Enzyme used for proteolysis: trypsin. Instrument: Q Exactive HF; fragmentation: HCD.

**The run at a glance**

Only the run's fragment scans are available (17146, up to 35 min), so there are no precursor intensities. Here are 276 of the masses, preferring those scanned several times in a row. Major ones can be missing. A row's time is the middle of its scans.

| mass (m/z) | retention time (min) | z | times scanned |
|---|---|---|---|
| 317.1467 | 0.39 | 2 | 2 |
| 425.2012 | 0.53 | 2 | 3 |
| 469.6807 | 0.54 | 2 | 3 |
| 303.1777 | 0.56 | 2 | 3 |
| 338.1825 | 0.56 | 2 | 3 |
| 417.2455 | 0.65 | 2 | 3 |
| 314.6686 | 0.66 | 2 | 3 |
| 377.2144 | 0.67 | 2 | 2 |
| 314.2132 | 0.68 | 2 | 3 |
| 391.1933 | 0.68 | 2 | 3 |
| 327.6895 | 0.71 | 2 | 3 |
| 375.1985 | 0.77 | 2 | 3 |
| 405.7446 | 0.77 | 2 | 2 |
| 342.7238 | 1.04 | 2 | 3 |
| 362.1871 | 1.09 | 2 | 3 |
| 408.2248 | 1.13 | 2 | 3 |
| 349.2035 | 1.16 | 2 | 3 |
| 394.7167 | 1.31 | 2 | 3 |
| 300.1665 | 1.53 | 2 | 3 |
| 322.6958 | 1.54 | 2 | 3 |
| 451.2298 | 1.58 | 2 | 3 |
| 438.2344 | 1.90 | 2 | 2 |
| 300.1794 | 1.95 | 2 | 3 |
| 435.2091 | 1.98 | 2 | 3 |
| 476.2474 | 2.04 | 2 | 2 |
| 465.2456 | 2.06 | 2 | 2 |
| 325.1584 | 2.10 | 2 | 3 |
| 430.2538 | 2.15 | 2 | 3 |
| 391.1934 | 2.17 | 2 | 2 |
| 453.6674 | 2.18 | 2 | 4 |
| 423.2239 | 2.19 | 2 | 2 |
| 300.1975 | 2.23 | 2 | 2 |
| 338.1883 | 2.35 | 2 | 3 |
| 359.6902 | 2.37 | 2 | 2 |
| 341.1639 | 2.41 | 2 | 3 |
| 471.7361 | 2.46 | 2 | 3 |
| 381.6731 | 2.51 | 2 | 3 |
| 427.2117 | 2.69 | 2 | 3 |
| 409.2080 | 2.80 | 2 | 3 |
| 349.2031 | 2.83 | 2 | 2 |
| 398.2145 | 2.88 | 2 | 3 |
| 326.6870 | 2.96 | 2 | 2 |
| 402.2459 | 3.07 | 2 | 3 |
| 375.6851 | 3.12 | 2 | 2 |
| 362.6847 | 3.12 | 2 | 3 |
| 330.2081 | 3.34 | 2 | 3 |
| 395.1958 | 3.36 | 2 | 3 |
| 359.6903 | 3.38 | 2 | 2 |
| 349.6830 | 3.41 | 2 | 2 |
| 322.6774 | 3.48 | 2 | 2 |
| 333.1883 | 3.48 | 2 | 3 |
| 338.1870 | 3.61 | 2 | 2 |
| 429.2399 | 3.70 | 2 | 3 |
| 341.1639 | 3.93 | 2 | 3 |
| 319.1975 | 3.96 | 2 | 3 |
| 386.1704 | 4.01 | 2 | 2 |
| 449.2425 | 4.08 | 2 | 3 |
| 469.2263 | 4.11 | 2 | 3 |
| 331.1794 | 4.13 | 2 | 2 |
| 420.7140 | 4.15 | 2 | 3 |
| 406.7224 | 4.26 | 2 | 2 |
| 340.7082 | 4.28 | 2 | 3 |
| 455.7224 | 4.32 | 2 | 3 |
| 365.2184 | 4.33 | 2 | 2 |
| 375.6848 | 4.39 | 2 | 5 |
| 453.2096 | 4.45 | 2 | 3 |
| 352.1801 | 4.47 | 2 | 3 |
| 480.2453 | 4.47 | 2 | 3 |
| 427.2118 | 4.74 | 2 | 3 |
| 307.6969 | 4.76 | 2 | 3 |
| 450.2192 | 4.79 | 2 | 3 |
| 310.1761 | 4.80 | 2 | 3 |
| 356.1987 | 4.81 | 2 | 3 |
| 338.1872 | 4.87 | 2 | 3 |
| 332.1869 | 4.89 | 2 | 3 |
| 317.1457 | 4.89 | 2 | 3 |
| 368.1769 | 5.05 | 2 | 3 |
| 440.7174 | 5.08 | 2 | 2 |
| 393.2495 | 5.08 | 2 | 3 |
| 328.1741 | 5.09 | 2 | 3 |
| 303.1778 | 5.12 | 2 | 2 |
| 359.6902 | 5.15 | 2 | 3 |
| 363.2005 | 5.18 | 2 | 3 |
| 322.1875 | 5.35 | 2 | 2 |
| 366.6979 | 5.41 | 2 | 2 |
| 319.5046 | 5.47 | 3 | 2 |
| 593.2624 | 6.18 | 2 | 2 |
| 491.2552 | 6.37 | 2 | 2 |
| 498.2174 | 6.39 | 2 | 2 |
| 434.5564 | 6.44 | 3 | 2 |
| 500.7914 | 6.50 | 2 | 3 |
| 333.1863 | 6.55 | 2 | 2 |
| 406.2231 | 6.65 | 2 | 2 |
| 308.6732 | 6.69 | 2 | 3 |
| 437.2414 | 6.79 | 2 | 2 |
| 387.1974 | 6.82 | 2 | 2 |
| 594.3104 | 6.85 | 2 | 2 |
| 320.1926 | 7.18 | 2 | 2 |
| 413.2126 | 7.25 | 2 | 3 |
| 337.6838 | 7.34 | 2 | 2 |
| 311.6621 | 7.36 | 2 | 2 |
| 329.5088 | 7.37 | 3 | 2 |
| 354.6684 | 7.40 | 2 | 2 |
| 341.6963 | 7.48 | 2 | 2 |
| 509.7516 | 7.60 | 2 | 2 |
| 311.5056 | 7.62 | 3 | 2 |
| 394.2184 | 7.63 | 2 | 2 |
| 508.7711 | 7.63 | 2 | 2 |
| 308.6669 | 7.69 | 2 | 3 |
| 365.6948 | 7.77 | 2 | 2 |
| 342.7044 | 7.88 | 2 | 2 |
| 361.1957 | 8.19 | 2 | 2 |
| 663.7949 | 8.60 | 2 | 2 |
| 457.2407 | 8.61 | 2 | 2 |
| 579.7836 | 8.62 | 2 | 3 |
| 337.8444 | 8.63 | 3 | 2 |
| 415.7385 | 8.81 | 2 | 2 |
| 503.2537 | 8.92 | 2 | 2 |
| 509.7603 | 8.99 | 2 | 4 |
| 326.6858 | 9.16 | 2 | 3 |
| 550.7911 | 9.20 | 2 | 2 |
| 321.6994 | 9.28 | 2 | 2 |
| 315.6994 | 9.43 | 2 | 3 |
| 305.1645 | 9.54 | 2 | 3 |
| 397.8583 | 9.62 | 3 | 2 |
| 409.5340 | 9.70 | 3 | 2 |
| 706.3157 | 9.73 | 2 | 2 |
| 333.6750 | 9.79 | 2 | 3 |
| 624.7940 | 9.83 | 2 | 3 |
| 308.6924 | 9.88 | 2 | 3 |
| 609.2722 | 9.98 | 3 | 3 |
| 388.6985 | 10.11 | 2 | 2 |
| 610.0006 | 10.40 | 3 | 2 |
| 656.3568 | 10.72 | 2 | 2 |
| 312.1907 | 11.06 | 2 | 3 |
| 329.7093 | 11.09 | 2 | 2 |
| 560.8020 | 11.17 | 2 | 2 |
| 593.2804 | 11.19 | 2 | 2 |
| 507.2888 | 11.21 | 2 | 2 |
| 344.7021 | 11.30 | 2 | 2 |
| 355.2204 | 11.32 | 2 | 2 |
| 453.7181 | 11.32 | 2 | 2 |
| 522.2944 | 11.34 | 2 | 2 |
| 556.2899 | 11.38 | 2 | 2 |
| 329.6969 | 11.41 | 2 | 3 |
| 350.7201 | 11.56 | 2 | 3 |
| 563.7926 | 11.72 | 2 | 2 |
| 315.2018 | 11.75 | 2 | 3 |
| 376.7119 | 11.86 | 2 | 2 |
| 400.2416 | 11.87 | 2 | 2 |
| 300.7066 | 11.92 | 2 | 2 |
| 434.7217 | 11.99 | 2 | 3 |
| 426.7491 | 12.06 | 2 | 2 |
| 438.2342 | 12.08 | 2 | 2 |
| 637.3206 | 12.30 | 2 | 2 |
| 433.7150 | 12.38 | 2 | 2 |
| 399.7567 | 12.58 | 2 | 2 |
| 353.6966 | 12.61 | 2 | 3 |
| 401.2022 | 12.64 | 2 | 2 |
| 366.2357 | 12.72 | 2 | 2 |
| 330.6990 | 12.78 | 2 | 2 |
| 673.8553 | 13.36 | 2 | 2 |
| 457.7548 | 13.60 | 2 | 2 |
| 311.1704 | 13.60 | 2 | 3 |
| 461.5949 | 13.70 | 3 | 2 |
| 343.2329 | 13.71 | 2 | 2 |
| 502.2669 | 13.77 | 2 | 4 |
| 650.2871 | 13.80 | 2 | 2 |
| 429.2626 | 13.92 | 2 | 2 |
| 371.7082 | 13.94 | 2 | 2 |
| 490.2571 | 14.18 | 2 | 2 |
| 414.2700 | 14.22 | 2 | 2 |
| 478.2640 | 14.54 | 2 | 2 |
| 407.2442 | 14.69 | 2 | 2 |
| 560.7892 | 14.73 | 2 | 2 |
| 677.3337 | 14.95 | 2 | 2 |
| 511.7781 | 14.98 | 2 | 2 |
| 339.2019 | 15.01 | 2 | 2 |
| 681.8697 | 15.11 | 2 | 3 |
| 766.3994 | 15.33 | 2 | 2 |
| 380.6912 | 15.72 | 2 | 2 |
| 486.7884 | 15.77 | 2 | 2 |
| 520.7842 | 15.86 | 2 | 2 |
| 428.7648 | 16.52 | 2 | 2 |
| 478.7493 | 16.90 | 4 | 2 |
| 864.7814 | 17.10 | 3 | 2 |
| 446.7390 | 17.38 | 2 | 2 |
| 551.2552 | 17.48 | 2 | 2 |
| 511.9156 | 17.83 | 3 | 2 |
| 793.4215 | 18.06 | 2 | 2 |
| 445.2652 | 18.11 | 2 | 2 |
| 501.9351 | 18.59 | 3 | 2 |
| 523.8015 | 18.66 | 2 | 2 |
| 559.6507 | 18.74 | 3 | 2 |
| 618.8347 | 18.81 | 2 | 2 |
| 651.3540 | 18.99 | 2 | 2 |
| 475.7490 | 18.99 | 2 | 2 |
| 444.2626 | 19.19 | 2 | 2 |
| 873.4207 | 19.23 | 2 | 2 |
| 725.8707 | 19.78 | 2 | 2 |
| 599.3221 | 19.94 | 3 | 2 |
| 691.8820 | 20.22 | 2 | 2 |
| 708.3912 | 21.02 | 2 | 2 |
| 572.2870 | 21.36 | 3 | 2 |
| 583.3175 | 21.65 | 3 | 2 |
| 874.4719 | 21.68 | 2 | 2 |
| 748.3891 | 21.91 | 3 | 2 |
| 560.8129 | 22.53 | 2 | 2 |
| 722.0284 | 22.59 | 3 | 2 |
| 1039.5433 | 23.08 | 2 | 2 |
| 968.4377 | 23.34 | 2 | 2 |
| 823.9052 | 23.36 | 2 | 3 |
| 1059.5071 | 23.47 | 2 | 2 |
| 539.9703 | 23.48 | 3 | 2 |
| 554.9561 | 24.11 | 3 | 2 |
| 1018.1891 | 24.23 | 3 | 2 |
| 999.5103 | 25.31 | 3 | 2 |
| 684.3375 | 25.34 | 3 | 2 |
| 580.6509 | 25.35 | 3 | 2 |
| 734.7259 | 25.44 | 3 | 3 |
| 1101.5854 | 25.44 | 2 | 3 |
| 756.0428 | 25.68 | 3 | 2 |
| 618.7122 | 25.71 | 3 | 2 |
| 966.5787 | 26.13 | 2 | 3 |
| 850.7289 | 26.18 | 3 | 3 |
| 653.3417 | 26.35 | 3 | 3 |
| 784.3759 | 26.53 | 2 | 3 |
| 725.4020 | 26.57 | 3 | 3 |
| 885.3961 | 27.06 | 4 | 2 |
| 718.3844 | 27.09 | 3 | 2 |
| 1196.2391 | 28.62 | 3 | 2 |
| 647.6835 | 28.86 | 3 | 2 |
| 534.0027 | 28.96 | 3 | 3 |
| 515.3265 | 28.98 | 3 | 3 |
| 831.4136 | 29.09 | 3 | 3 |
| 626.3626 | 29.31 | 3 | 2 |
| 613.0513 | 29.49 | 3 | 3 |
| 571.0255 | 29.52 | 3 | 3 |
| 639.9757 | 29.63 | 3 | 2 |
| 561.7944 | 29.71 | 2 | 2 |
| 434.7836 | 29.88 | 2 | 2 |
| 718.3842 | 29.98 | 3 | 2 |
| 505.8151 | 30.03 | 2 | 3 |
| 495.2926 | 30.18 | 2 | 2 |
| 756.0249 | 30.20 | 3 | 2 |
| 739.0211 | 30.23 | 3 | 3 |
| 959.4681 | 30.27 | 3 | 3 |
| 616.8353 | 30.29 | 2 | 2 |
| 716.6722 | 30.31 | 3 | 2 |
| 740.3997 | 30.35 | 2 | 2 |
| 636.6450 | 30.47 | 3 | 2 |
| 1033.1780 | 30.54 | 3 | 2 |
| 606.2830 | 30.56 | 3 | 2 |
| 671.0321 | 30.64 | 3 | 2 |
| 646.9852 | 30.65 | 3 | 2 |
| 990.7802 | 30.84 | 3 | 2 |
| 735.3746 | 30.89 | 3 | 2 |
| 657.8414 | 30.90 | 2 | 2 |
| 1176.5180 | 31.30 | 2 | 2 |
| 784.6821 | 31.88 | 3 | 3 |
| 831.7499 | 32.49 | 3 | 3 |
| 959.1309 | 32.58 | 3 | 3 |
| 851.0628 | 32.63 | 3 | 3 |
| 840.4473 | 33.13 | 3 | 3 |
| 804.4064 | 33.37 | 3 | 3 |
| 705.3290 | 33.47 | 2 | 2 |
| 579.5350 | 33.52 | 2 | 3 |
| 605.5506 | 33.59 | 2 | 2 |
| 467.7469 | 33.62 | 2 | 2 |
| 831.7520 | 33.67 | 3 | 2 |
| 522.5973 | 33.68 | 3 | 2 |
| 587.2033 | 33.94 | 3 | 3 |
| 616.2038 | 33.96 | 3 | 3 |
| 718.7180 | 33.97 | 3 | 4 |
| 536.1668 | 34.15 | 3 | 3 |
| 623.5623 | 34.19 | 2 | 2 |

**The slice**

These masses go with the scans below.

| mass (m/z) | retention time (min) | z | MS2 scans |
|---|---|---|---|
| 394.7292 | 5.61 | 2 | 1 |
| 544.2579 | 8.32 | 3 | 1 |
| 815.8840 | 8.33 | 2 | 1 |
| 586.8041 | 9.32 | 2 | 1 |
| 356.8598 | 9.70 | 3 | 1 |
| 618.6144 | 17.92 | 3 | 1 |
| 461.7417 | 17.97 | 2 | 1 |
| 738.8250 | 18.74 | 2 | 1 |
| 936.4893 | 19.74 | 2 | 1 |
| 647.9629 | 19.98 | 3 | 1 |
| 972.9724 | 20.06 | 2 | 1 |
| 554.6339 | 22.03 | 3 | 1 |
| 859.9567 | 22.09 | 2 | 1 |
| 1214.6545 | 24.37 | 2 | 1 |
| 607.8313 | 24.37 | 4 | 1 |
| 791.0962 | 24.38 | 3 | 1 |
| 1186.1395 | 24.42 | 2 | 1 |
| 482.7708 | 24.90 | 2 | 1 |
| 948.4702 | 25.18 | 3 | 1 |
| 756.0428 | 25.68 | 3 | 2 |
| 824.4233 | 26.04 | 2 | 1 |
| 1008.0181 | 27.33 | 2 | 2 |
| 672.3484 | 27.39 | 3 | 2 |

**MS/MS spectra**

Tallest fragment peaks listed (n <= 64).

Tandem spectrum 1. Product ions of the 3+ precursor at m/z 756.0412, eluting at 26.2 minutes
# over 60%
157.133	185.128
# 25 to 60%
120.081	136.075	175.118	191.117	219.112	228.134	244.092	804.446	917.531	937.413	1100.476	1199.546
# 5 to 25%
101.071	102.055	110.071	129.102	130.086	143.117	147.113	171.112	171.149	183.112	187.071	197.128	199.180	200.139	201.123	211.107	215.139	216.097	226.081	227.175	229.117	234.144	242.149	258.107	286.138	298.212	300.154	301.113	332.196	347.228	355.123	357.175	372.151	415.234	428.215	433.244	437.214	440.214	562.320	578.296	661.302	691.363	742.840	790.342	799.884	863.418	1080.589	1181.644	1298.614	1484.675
Top candidate: ALLNEGALGEVVYFESHFDR (prob. 0.99)
Identified fragments:
a2	157.133
b2	185.128
imm. F	120.081
y8	1100.476
y3++	219.112
imm. Y	136.075
y9	1199.546
y7	937.413
y1	175.118
LN internal	228.134
NE internal	244.092
y5	661.302
y6	790.342
y12	1484.675
GEV internal	286.138
y10	1298.614
NEG internal	301.113
EG internal	187.071
NEGA internal	372.151
LGE internal	300.154
y3	437.214
EV-CO internal	201.123
y12++	742.840
NE-CO internal	216.097
EGA internal	258.107
b3	298.212
imm. E	102.055
LG internal	171.112
GAL internal	242.149
imm. H	110.071
y15++	863.418
LL-CO internal	199.180
LNE internal	357.175
NE-H2O internal	226.081
LN-CO internal	200.139
EV internal	229.117
LG-CO internal	143.117
EV-H2O internal	211.107
LL internal	227.175

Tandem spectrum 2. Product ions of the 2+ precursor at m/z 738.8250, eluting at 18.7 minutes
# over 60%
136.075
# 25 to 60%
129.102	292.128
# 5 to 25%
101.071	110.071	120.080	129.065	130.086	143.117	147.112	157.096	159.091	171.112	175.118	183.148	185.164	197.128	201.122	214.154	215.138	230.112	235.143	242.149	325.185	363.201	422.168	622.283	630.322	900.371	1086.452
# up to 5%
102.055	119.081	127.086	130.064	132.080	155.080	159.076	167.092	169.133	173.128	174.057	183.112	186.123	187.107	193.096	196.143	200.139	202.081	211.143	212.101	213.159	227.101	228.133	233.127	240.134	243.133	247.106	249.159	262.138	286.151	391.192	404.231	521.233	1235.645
Top candidate: AGYVWYDTVC(cam)DK (prob. 0.99)
Identified fragments:
imm. Y	136.075
y1-H2O	129.102
b3	292.128
imm. W	159.091
y3	422.168
y1	147.112
y7	900.371
y8	1086.452
a2	101.071
y1-NH3	130.086
TV internal	201.122
y5	622.283
a4	363.201
b2	129.065
TV-H2O internal	183.112
y2	262.138
y4	521.233
TV-CO internal	173.128
b4	391.192
VW internal	286.151

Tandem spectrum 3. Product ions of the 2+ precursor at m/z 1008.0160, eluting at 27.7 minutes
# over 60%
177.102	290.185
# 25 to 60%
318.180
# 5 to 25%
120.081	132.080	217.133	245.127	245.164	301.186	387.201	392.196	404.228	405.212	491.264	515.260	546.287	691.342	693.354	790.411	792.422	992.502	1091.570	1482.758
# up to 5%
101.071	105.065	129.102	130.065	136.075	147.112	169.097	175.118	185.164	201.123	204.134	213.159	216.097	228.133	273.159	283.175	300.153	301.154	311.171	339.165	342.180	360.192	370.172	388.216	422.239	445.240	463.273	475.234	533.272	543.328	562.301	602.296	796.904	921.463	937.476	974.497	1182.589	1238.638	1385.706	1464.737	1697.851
Top candidate: (cam)-FLSQPFFVAEVFTGSPGK (prob. 0.70); or something else (prob. 0.30)
Identified fragments:
a2	290.185
a1	177.102
b2	318.180
y3	301.186
y14	1482.758
b3-H2O	387.201
y7	693.354
y10	992.502
imm. F	120.081
b3	405.212
PFF internal	392.196
PF internal	245.127
PFFVAE internal	691.342
y6	546.287
y8	792.422
y11	1091.570
b4-H2O	515.260
PF-CO internal	217.133
PFFV internal	491.264
y9	921.463
y5	445.240
y4	388.216
y12	1238.638
y1-H2O	129.102
SQ internal	216.097
PFFVA internal	562.301
b4	533.272
y2	204.134
y1	147.112
y16	1697.851
y3-H2O	283.175
imm. Q	101.071
VAE internal	300.153
LS internal	201.123
y14-H2O	1464.737
y13	1385.706
y10-H2O	974.497
y15-H2O++	796.904

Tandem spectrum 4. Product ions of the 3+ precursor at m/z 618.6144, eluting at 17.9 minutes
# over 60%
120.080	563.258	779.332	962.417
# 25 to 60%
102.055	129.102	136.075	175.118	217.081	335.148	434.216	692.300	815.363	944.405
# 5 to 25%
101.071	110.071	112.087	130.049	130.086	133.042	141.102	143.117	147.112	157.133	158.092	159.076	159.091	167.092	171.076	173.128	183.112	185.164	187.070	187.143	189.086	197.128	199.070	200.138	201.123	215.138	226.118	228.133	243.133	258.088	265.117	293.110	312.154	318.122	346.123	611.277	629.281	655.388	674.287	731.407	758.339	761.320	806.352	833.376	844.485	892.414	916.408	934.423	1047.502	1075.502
Top candidate: ELDRDFGELSEEVC(cam)R (prob. 0.99)
Identified fragments:
y6	779.332
b8	962.417
imm. F	120.080
y4	563.258
y5	692.300
y1	175.118
a1	102.055
y3	434.216
b8-H2O	944.405
b7-H2O	815.363
y2	335.148
SE internal	217.081
a2	215.138
y2-NH3	318.122
a8	934.423
b5-H2O	611.277
b7	833.376
GE internal	187.070
LS internal	201.123
y7	892.414
SE-CO internal	189.086
LS-CO internal	173.128
b6-H2O	758.339
y1-NH3	158.092
LS-H2O internal	183.112
b2	243.133
b9	1075.502
y5-H2O	674.287
SEE internal	346.123
imm. C(cam)	133.042
SE-H2O internal	199.070
y13++	806.352
y6-H2O	761.320
imm. R-NH3	112.087
GE-CO internal	159.076
b5	629.281
a9	1047.502

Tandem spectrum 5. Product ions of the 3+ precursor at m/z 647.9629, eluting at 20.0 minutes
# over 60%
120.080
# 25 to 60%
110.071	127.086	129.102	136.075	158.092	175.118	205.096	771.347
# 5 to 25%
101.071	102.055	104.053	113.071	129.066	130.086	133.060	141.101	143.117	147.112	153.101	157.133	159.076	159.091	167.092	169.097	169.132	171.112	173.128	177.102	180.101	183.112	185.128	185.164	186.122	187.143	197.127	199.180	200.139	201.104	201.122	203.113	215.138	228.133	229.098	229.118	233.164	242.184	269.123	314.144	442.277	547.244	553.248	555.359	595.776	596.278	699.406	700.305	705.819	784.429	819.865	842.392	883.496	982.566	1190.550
Top candidate: FGVPMGYGGPHAAFFAC(cam)R (prob. 0.90)
Identified fragments:
imm. F	120.080
imm. H	110.071
y1-NH3	158.092
imm. Y	136.075
y1	175.118
b2	205.096
y13++	705.819
y15++	819.865
y7	842.392
a2	177.102
y11++ isotope	596.278
y11++	595.776
imm. M	104.053
y11	1190.550
y4	553.248

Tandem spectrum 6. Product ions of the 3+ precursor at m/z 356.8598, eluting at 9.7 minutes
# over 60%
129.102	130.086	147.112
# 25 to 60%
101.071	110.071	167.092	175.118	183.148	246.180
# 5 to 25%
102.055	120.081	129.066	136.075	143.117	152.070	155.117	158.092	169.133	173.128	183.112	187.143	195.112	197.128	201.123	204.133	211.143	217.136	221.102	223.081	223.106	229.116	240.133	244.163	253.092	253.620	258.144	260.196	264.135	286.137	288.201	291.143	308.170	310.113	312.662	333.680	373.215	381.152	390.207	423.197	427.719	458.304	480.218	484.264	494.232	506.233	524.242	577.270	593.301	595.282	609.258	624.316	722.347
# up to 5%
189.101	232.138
Top candidate: no reliable match

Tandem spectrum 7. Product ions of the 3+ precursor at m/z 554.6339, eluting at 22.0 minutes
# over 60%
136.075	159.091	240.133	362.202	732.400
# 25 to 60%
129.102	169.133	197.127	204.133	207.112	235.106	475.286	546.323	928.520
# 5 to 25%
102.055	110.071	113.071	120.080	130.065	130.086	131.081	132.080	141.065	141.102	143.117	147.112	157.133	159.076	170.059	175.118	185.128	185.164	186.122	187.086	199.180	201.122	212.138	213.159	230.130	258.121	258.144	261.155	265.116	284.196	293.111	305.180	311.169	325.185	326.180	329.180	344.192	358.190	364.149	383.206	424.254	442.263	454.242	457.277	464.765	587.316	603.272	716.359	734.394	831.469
Top candidate: GTVIAYEPVWAIGTGK (prob. 0.95)
Identified fragments:
imm. W	159.091
imm. Y	136.075
y7	732.400
b3-H2O	240.133
y4	362.202
PV-CO internal	169.133
y6	546.323
y5	475.286
AY-CO internal	207.112
y9	928.520
y2	204.133
y1-H2O	129.102
PV internal	197.127
AY internal	235.106
IA internal	185.128
b2	159.076
IA-CO internal	157.133
y7-NH3++	358.190
b3	258.144
imm. E	102.055
VI-CO internal	185.164
y3	305.180
y1	147.112
a2	131.081
YE internal	293.111
PVWA internal	454.242
b2-H2O	141.065
WA internal	258.121
y4-H2O	344.192
VI internal	213.159
YE-CO internal	265.116
y9++	464.765
PVW internal	383.206
y2-H2O	186.122
TV internal	201.122
IGTG internal	329.180
y1-NH3	130.086
y8	831.469
b7-H2O	716.359
WA-CO internal	230.130
AYE internal	364.149
y5-H2O	457.277
VIA internal	284.196
b5	442.263
b6-H2O	587.316
b5-H2O	424.254

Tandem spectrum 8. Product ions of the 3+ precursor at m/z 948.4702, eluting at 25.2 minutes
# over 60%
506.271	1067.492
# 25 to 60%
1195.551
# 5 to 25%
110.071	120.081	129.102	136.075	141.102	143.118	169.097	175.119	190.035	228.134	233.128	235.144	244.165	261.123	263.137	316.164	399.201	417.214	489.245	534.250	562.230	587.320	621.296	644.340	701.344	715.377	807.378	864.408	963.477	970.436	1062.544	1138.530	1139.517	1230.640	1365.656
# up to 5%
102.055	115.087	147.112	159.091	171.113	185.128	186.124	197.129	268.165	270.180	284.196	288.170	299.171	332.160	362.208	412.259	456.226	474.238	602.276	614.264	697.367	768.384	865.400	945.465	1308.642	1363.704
Top candidate: VKDSN(deam)GVYVVPAFTGLGAPYWDPYAR (prob. 0.90)
Identified fragments:
y4	506.271
y8	1067.492
y10	1195.551
PA internal	169.097
imm. Y	136.075
b10	1062.544
PY-CO internal	233.128
imm. F	120.081
y8++	534.250
y6	807.378
y1	175.119
PY internal	261.123
PAF internal	316.164
b9	963.477
y9	1138.530
y5	621.296
PA-CO internal	141.102
b8	864.408
y7	970.436
VY internal	263.137
PYWD internal	562.230
y12	1365.656
GL-CO internal	143.118
y4-NH3	489.245
b7	701.344
PAFTGL internal	587.320
GLG internal	228.134
b12	1230.640
VY-CO internal	235.144
PAFT internal	417.214
GL internal	171.113
VP internal	197.129
imm. W	159.091
GLGA internal	299.171
y11	1308.642
b6	602.276
APY internal	332.160
b15++	768.384
VYV internal	362.208
VPA internal	268.165
b9-H2O	945.465

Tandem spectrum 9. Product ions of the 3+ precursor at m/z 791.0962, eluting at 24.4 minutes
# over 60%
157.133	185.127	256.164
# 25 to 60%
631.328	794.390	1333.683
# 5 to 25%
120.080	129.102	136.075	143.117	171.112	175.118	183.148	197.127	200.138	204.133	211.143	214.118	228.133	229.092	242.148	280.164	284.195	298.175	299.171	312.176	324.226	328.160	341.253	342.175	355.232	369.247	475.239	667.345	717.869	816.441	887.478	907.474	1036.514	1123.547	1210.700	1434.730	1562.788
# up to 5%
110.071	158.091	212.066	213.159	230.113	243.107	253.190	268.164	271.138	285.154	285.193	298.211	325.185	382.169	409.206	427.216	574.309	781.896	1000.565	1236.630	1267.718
Top candidate: AIALVNNLGATPLSELYGVYHR (prob. 0.99)
Identified fragments:
b2	185.127
b3	256.164
a2	157.133
y11	1333.683
y5	631.328
y6	794.390
y1	175.118
NN internal	229.092
LG internal	171.112
PL-CO internal	183.148
y3	475.239
LGA internal	242.148
b4	369.247
y9	1123.547
PL internal	211.143
y11++	667.345
y7	907.474
ALV internal	284.195
a4	341.253
imm. Y	136.075
VN internal	214.118
NNL internal	342.175
y2	312.176
y14	1562.788
VNN internal	328.160
NL internal	228.133
y8	1036.514
LG-CO internal	143.117
y12	1434.730
NL-CO internal	200.138
PLS internal	298.175
PLS-H2O internal	280.164
y12++	717.869
PLSE internal	427.216
LV internal	213.159
y4	574.309
y10	1236.630
GAT internal	230.113
y14++	781.896
IAL internal	298.211
imm. H	110.071
NLG internal	285.154
y1-NH3	158.091

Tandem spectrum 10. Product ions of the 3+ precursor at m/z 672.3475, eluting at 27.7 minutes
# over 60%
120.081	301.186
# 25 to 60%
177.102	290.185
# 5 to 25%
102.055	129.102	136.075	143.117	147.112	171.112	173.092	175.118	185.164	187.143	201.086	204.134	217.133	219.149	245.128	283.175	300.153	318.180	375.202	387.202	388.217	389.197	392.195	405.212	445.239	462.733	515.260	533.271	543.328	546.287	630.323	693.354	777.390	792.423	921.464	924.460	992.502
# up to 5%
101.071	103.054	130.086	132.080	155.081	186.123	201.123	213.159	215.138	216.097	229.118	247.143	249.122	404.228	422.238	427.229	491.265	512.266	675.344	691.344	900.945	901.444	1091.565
Top candidate: (cam)-FLSQPFFVAEVFTGSPGK (prob. 0.70); or something else (prob. 0.30)
Identified fragments:
imm. F	120.081
y3	301.186
a2	290.185
a1	177.102
b2	318.180
y7	693.354
b4	533.271
y6	546.287
b4-H2O	515.260
AE internal	201.086
y2	204.134
y5	445.239
b6	777.390
PF-CO internal	217.133
y1	147.112
y10	992.502
y4	388.217
y8	792.423
y1-H2O	129.102
PF internal	245.128
y9	921.464
VA internal	171.112
FV-CO internal	219.149
AE-CO internal	173.092
imm. E	102.055
VA-CO internal	143.117
PFF internal	392.195
b7	924.460
VAE internal	300.153
b5	630.323
y3-H2O	283.175
b3-H2O	387.202
b3	405.212
LS internal	201.123
FV internal	247.143
imm. Q	101.071
y5-H2O	427.229
y7-H2O	675.344
y1-NH3	130.086
FT internal	249.122
SQ internal	216.097
PG internal	155.081
EV internal	229.118
y11	1091.565
y2-H2O	186.123
PFFVAE internal	691.344
PFFV internal	491.265

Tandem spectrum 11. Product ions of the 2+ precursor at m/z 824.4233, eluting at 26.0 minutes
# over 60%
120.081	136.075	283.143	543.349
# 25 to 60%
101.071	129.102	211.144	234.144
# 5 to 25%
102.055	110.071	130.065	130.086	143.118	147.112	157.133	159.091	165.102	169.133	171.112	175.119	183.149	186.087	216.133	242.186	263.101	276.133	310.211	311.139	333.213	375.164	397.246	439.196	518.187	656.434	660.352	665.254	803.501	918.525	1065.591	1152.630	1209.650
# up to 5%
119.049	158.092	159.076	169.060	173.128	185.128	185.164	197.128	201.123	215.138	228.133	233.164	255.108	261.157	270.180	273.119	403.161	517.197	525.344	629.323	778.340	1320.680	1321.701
Top candidate: YFQGSFDFLPLVSK (prob. 0.99)
Identified fragments:
imm. Y	136.075
imm. F	120.081
y5	543.349
a2	283.143
imm. Q	101.071
y2	234.144
y1-H2O	129.102
LP internal	211.144
y11	1209.650
y3	333.213
b2	311.139
y1	147.112
LP-CO internal	183.149
FQ internal	276.133
PLV internal	310.211
y6	656.434
y12-H2O++	660.352
y7	803.501
y8	918.525
QG internal	186.087
y1-NH3	130.086
y9	1065.591
y10	1152.630
FD internal	263.101
y2-H2O	216.133
PLVS internal	397.246
b3	439.196
QGS-H2O internal	255.108
y12-NH3	1320.680
QGS internal	273.119
y5-H2O	525.344
QG-CO internal	158.092

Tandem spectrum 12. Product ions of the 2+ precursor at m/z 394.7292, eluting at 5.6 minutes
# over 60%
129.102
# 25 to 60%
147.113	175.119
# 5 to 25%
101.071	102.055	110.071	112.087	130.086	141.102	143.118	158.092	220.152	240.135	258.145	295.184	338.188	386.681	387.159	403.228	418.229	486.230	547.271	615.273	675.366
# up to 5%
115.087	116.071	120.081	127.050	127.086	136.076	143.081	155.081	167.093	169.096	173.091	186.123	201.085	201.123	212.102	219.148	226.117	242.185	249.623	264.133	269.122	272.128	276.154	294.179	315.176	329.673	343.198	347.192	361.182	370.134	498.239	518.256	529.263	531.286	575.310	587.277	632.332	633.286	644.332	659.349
Top candidate: LKEAAEK (prob. 0.90)
Identified fragments:
y1-H2O	129.102
y1	147.113
y1-NH3	130.086
y5	547.271
imm. E	102.055
y6	675.366
y2-H2O	258.145
y6++	338.188
y4	418.229
y3	347.192
y5-H2O	529.263
y2	276.154
y6-NH3++	329.673
b2	242.185

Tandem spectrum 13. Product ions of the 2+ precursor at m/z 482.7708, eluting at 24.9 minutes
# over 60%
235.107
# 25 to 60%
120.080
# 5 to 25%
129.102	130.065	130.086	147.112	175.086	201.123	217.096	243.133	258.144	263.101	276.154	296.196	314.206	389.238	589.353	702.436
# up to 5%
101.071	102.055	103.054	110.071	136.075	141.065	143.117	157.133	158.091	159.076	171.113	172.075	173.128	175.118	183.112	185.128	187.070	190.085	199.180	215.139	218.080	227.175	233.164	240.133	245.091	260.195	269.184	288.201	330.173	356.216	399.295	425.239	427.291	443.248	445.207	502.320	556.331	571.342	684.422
Top candidate: DFLSLLEK (prob. 0.99)
Identified fragments:
a2	235.107
imm. F	120.080
y6	702.436
y5	589.353
b2	263.101
y2-H2O	258.144
y1	147.112
y2	276.154
y3	389.238
LS internal	201.123
LSL-H2O internal	296.196
LSL internal	314.206
y1-H2O	129.102
y1-NH3	130.086
LE internal	243.133
y4	502.320
LS-CO internal	173.128
imm. E	102.055
LL-CO internal	199.180
SLLE internal	443.248
b2-H2O	245.091
LL internal	227.175
LE-CO internal	215.139
LSLL internal	427.291
LS-H2O internal	183.112
LLE internal	356.216
y6-H2O	684.422
b4-H2O	445.207
y5-H2O	571.342

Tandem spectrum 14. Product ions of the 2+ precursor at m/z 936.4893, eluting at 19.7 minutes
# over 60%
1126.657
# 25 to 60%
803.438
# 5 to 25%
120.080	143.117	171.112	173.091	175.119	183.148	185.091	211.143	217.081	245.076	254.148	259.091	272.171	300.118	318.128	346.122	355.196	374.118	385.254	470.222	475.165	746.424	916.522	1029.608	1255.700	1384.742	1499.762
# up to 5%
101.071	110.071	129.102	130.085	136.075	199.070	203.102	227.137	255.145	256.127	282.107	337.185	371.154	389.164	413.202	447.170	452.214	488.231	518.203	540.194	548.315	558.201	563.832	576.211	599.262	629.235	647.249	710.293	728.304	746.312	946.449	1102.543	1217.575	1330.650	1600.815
Top candidate: VATTDEEPILGPTYLPR (prob. 0.99)
Identified fragments:
y10	1126.657
y7	803.438
y8	916.522
y2	272.171
b2	171.112
y11	1255.700
y6	746.424
TT-H2O internal	185.091
a2	143.117
y1	175.119
DEE internal	374.118
PI-CO internal	183.148
PI internal	211.143
y12	1384.742
y3	385.254
b4-H2O	355.196
DE internal	245.076
TDE internal	346.122
y13	1499.762
AT internal	173.091
b3-H2O	254.148
EE internal	259.091
y9	1029.608
b5-H2O	470.222
TDEE internal	475.165
b6-H2O	599.262
b7-H2O	728.304
TTDE internal	447.170
GPT internal	256.127
y2-NH3	255.145
b15	1600.815
imm. Y	136.075
b5	488.231
ATTD internal	389.164
b7	746.312
TT internal	203.102
y4	548.315
y10++	563.832
Probable co-eluting peptide: DTTIIIDGVGDEATIQGR (2+, m/z 937.48): b2 217.081, b3 318.128, y9 946.449, y11 1102.543, y12 1217.575, y13 1330.650

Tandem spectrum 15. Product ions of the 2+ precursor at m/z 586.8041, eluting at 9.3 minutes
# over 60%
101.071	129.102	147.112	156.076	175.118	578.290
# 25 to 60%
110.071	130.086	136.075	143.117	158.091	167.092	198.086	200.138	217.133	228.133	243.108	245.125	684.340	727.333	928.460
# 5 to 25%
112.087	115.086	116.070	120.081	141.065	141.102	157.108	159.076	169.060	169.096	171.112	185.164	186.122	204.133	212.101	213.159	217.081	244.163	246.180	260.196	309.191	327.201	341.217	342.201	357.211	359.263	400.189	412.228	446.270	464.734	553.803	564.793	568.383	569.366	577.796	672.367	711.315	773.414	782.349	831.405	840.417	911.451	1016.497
Top candidate: RNETPELASR (prob. 0.99)
Identified fragments:
y1	175.118
precursor-NH3++	578.290
y1-NH3	158.091
b6	727.333
y2-NH3	245.125
imm. R-NH3	112.087
y4	446.270
y9	1016.497
y6	672.367
precursor-H2O++	577.796
y1-H2O	157.108
y7	773.414
b3	400.189
b7	840.417
b8	911.451

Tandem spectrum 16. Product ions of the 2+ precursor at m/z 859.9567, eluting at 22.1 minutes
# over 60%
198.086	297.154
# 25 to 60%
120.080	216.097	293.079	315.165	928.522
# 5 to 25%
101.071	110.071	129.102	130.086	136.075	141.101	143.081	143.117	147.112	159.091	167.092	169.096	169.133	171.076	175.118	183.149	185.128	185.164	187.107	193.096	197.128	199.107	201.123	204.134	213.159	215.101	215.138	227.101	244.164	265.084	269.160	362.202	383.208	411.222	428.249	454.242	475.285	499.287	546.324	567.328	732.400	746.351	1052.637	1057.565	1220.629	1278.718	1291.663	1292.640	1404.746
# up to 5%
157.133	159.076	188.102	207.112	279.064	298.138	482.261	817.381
Compared with scan 7, the neutral mass is about 57.02 Da heavier. The peaks in common include that scan's y1, y2, y4, y5, y6, y7 and y9. Moved by the same mass: that scan's b2 to 216.097, b3 to 315.165, b5 to 499.287.
Top candidate: (cam)-GTVIAYEPVWAIGTGK (prob. 0.65); or something else (prob. 0.35)
Identified fragments:
b2-H2O	198.086
b3-H2O	297.154
b3	315.165
y9	928.522
b2	216.097
y4	362.202
VI-CO internal	185.164
y1-H2O	129.102
PVWA internal	454.242
imm. Y	136.075
y12	1291.663
y11	1220.629
b4	428.249
y5	475.285
y6	546.324
PV internal	197.128
y7	732.400
y1	147.112
PV-CO internal	169.133
VI internal	213.159
EP internal	227.101
imm. W	159.091
TV internal	201.123
y10	1057.565
y13	1404.746
y2	204.134
y2-NH3	187.107
b5	499.287
y1-NH3	130.086
PVWAI internal	567.328
EP-CO internal	199.107
IA internal	185.128
PVW internal	383.208
a2	188.102
GT internal	159.076
IA-CO internal	157.133

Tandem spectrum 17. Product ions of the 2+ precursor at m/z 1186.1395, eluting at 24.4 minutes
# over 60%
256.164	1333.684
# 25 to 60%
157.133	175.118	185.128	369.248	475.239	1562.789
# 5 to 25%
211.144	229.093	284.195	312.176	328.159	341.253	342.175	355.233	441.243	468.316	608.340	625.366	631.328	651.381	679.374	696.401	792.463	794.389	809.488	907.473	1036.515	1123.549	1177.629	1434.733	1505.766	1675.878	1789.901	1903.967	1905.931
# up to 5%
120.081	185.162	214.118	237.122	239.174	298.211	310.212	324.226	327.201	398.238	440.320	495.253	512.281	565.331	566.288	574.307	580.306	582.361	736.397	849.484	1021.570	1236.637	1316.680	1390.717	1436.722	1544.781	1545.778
Same neutral mass as scan 9, in a different charge state and at about the same time. Shared peaks include that scan's y6, y7, y8, y9, y10, y11, y12 and y14.
Top candidate: AIALVNNLGATPLSELYGVYHR (prob. 0.99)
Identified fragments:
b3	256.164
y11	1333.684
y14	1562.789
b2	185.128
b4	369.248
y3	475.239
y1	175.118
a2	157.133
y12	1434.733
y5	631.328
a4	341.253
y6	794.389
b7-NH3	679.374
y2	312.176
y9	1123.549
y13	1505.766
y7	907.473
b5	468.316
y17	1903.967
ALV internal	284.195
y15	1675.878
b7	696.401
b8	809.488
NN internal	229.093
y16	1789.901
y8	1036.515
NNL internal	342.175
precursor-NH3++	1177.629
VNN internal	328.159
b8-NH3	792.463
LVNN internal	441.243
PL internal	211.144
VN internal	214.118
a5	440.320
IAL internal	298.211
y14-H2O isotope	1545.778
y10	1236.637
b6	582.361
b9-NH3	849.484
ALVN internal	398.238
b6-NH3	565.331
b11-NH3	1021.570
y4	574.307
LVN internal	327.201
y14-H2O	1544.781

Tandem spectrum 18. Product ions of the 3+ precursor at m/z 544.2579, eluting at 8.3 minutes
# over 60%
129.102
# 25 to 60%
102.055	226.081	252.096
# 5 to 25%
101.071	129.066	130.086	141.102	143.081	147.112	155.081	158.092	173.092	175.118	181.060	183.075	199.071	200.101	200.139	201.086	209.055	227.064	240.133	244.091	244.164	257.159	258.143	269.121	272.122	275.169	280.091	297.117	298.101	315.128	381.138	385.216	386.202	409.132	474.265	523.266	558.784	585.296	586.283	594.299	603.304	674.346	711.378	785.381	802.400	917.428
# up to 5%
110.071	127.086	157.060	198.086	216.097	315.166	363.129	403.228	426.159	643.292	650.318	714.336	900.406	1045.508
Top candidate: ENAEAAKDQAEAQQK (prob. 0.99)
Identified fragments:
y1-H2O	129.102
b2-H2O	226.081
a1	102.055
AE internal	201.086
y2-NH3	258.143
y1	147.112
y8	917.428
y1-NH3	130.086
b2	244.091
y4	474.265
AK internal	200.139
y3-NH3	386.202
AE-CO internal	173.092
imm. Q	101.071
b3-H2O	297.117
y5	603.304
y2-H2O	257.159
y6	674.346
y2	275.169
AEA internal	272.122
y9++	523.266
y11++	594.299
y5-H2O	585.296
y7	802.400
y7-NH3	785.381
y3-H2O	385.216
b3	315.128
y10++	558.784
AE-H2O internal	183.075
QA internal	200.101
b2-NH3	227.064
b3-NH3	298.101
y5-NH3	586.283
AA internal	143.081
y3	403.228
a2	216.097
AKD internal	315.166
b4-H2O	426.159
y9	1045.508
y8-NH3	900.406
b7	714.336

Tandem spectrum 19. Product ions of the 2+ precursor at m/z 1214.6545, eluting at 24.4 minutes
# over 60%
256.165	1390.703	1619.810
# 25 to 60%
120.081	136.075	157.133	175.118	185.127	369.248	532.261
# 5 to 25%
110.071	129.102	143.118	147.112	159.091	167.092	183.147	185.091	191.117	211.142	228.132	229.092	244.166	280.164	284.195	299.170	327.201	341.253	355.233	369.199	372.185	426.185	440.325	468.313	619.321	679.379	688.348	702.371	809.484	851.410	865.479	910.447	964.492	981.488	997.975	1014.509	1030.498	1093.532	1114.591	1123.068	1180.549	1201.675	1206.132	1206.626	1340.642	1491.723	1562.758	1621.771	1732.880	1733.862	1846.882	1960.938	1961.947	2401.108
Compared with scan 9, the neutral mass is about 57.03 Da heavier. Shared peaks include that scan's b2, b3, b4 and y1. Shifted by that mass: that scan's y2 to 369.199, y3 to 532.261, y5 to 688.348, y6 to 851.410, y7 to 964.492.
Top candidate: AIALVNNLGATPLSELYGVYH(cam)R (prob. 0.90)
Identified fragments:
b3	256.165
y11	1390.703
y14	1619.810
b2	185.127
b4	369.248
y1	175.118
y3	532.261
a2	157.133
imm. Y	136.075
y2	369.199
y7	964.492
y5	688.348
NN internal	229.092
y15	1732.880
ALV internal	284.195
a4	341.253
precursor-NH3++ isotope	1206.626
y6	851.410
b5	468.313
b7-NH3	679.379
imm. H	110.071
y8	1093.532
b8	809.484
precursor-NH3++	1206.132
PL internal	211.142
PL-CO internal	183.147
NL internal	228.132
LVN internal	327.201

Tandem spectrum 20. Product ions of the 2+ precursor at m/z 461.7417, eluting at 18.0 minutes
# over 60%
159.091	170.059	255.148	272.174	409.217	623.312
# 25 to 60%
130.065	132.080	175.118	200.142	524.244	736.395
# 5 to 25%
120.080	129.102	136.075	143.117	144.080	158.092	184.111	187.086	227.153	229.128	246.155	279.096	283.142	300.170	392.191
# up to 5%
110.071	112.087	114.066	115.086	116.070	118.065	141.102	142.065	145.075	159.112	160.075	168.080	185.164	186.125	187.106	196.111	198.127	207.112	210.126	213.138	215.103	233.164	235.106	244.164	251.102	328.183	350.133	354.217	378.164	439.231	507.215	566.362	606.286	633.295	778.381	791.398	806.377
Top candidate: WLVDYAR (prob. 0.99)
Identified fragments:
imm. W	159.091
y5	623.312
y3	409.217
a2	272.174
y6	736.395
y1	175.118
y4	524.244
imm. Y	136.075
y2-NH3	229.128
b2	300.170
y1-NH3	158.092
y3-NH3	392.191
y2	246.155
DY internal	279.096
LVD internal	328.183
y4-NH3	507.215
DY-CO internal	251.102
YA internal	235.106
YA-CO internal	207.112
VDY internal	378.164
VD internal	215.103
VD-CO internal	187.106
imm. R-NH3	112.087
DYA internal	350.133
y5-NH3	606.286

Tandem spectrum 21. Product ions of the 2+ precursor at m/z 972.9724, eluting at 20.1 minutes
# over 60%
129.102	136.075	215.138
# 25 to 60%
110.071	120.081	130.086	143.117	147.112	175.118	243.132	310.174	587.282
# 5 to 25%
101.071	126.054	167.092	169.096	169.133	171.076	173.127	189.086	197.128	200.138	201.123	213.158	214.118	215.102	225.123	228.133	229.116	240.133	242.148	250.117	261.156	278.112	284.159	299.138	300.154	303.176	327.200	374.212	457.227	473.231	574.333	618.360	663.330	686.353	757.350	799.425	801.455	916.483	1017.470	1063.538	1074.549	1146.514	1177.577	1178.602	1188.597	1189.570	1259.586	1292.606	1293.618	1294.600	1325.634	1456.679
Top candidate: EIVDYHNFQLVNYYK (prob. 0.99)
Identified fragments:
imm. Y	136.075
y1-H2O	129.102
a2	215.138
imm. H	110.071
y1	147.112
imm. F	120.081
y2	310.174
b2	243.132
y1-NH3	130.086
y4	587.282
imm. Q	101.071
y9	1188.597
y5	686.353
y3	473.231
y8	1074.549
b9	1146.514
VD internal	215.102
NY internal	278.112
QL internal	242.148
y6	799.425
b2-H2O	225.123
b10	1259.586
y10	1325.634
VN internal	214.118
b6	757.350
y10++	663.330
IV internal	213.158
b4	457.227
LVN internal	327.200
NY-CO internal	250.117

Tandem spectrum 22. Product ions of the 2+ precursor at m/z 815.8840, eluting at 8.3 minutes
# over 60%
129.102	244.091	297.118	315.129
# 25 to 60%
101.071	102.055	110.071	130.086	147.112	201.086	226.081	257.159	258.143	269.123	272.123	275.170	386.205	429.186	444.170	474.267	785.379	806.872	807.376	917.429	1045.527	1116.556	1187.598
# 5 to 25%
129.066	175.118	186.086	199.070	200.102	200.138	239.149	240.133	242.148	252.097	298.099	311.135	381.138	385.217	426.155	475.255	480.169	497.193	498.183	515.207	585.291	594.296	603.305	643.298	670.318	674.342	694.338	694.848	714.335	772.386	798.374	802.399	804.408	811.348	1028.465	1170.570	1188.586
The same neutral mass as scan 18, at another charge and at about the same time. Recurring here: that scan's y2, y4, y5, y6, y7, y8, y9 and y11++.
Top candidate: ENAEAAKDQAEAQQK (prob. 0.99)
Identified fragments:
y1-H2O	129.102
b3	315.129
b2	244.091
b3-H2O	297.118
y2-NH3	258.143
y10	1116.556
y9	1045.527
AE internal	201.086
y8	917.429
b2-H2O	226.081
y4	474.267
y11	1187.598
precursor-NH3++	807.376
y1	147.112
y2-H2O	257.159
imm. Q	101.071
y2	275.170
precursor-H2O++	806.872
AEA internal	272.123
a1	102.055
y3-NH3	386.205
y1-NH3	130.086
b4	444.170
y7-NH3	785.379
y5	603.305
b5-H2O	497.193
b4-H2O	426.155
y13++	694.338
QA internal	200.102
b5	515.207
y6	674.342
b7	714.335
AK internal	200.138
y3-H2O	385.217
NA internal	186.086
y5-H2O	585.291
b8-H2O	811.348
y11++	594.296
y7	802.399
b5-NH3	498.183
b10	1028.465
y11-NH3	1170.570
b3-NH3	298.099

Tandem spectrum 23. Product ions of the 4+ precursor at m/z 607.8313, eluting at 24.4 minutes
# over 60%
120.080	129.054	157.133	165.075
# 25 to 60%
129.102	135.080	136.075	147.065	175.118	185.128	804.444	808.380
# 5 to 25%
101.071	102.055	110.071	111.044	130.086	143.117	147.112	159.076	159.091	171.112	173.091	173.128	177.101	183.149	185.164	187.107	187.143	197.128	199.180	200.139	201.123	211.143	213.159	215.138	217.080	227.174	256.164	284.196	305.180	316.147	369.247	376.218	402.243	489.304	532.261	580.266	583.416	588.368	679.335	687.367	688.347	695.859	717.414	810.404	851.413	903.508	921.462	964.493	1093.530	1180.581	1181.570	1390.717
Same neutral mass as scan 19, in a different charge state and at about the same time. Recurring here: that scan's b4, y1, y3, y5, y6, y7, y8 and y11.
Top candidate: AIALVNNLGATPLSELYGVYH(cam)R (prob. 0.75); or something else (prob. 0.25)
Identified fragments:
a2	157.133
imm. Y	136.075
b2	185.128
y1	175.118
b3	256.164
y11++	695.859
y6	851.413
y5	688.347
imm. E	102.055
y9	1180.581
imm. H	110.071
y3	532.261
y11	1390.717
y7	964.493
y14++	810.404
y18+++	687.367
y8	1093.530
ALV internal	284.196
b4	369.247

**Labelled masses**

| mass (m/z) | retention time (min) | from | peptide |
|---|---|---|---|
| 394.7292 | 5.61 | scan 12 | LKEAAEK |
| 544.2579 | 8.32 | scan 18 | ENAEAAKDQAEAQQK |
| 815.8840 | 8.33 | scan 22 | ENAEAAKDQAEAQQK |
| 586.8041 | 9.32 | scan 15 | RNETPELASR |
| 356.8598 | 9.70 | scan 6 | unknown |
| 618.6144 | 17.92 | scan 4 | ELDRDFGELSEEVC(cam)R |
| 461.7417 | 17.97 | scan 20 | WLVDYAR |
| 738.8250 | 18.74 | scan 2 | AGYVWYDTVC(cam)DK |
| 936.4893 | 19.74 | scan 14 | VATTDEEPILGPTYLPR |
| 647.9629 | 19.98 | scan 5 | FGVPMGYGGPHAAFFAC(cam)R |
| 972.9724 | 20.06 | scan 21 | EIVDYHNFQLVNYYK |
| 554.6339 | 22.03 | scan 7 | GTVIAYEPVWAIGTGK |
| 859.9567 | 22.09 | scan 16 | (cam)-GTVIAYEPVWAIGTGK (uncertain) |
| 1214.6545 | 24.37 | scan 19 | AIALVNNLGATPLSELYGVYH(cam)R |
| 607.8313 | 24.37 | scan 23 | AIALVNNLGATPLSELYGVYH(cam)R (uncertain) |
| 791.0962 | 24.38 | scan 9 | AIALVNNLGATPLSELYGVYHR |
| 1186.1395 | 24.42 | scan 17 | AIALVNNLGATPLSELYGVYHR |
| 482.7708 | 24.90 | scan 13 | DFLSLLEK |
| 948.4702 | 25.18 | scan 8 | VKDSN(deam)GVYVVPAFTGLGAPYWDPYAR |
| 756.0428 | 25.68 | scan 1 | ALLNEGALGEVVYFESHFDR |
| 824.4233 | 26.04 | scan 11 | YFQGSFDFLPLVSK |
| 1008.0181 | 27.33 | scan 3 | (cam)-FLSQPFFVAEVFTGSPGK (uncertain) |
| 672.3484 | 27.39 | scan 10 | (cam)-FLSQPFFVAEVFTGSPGK (uncertain) |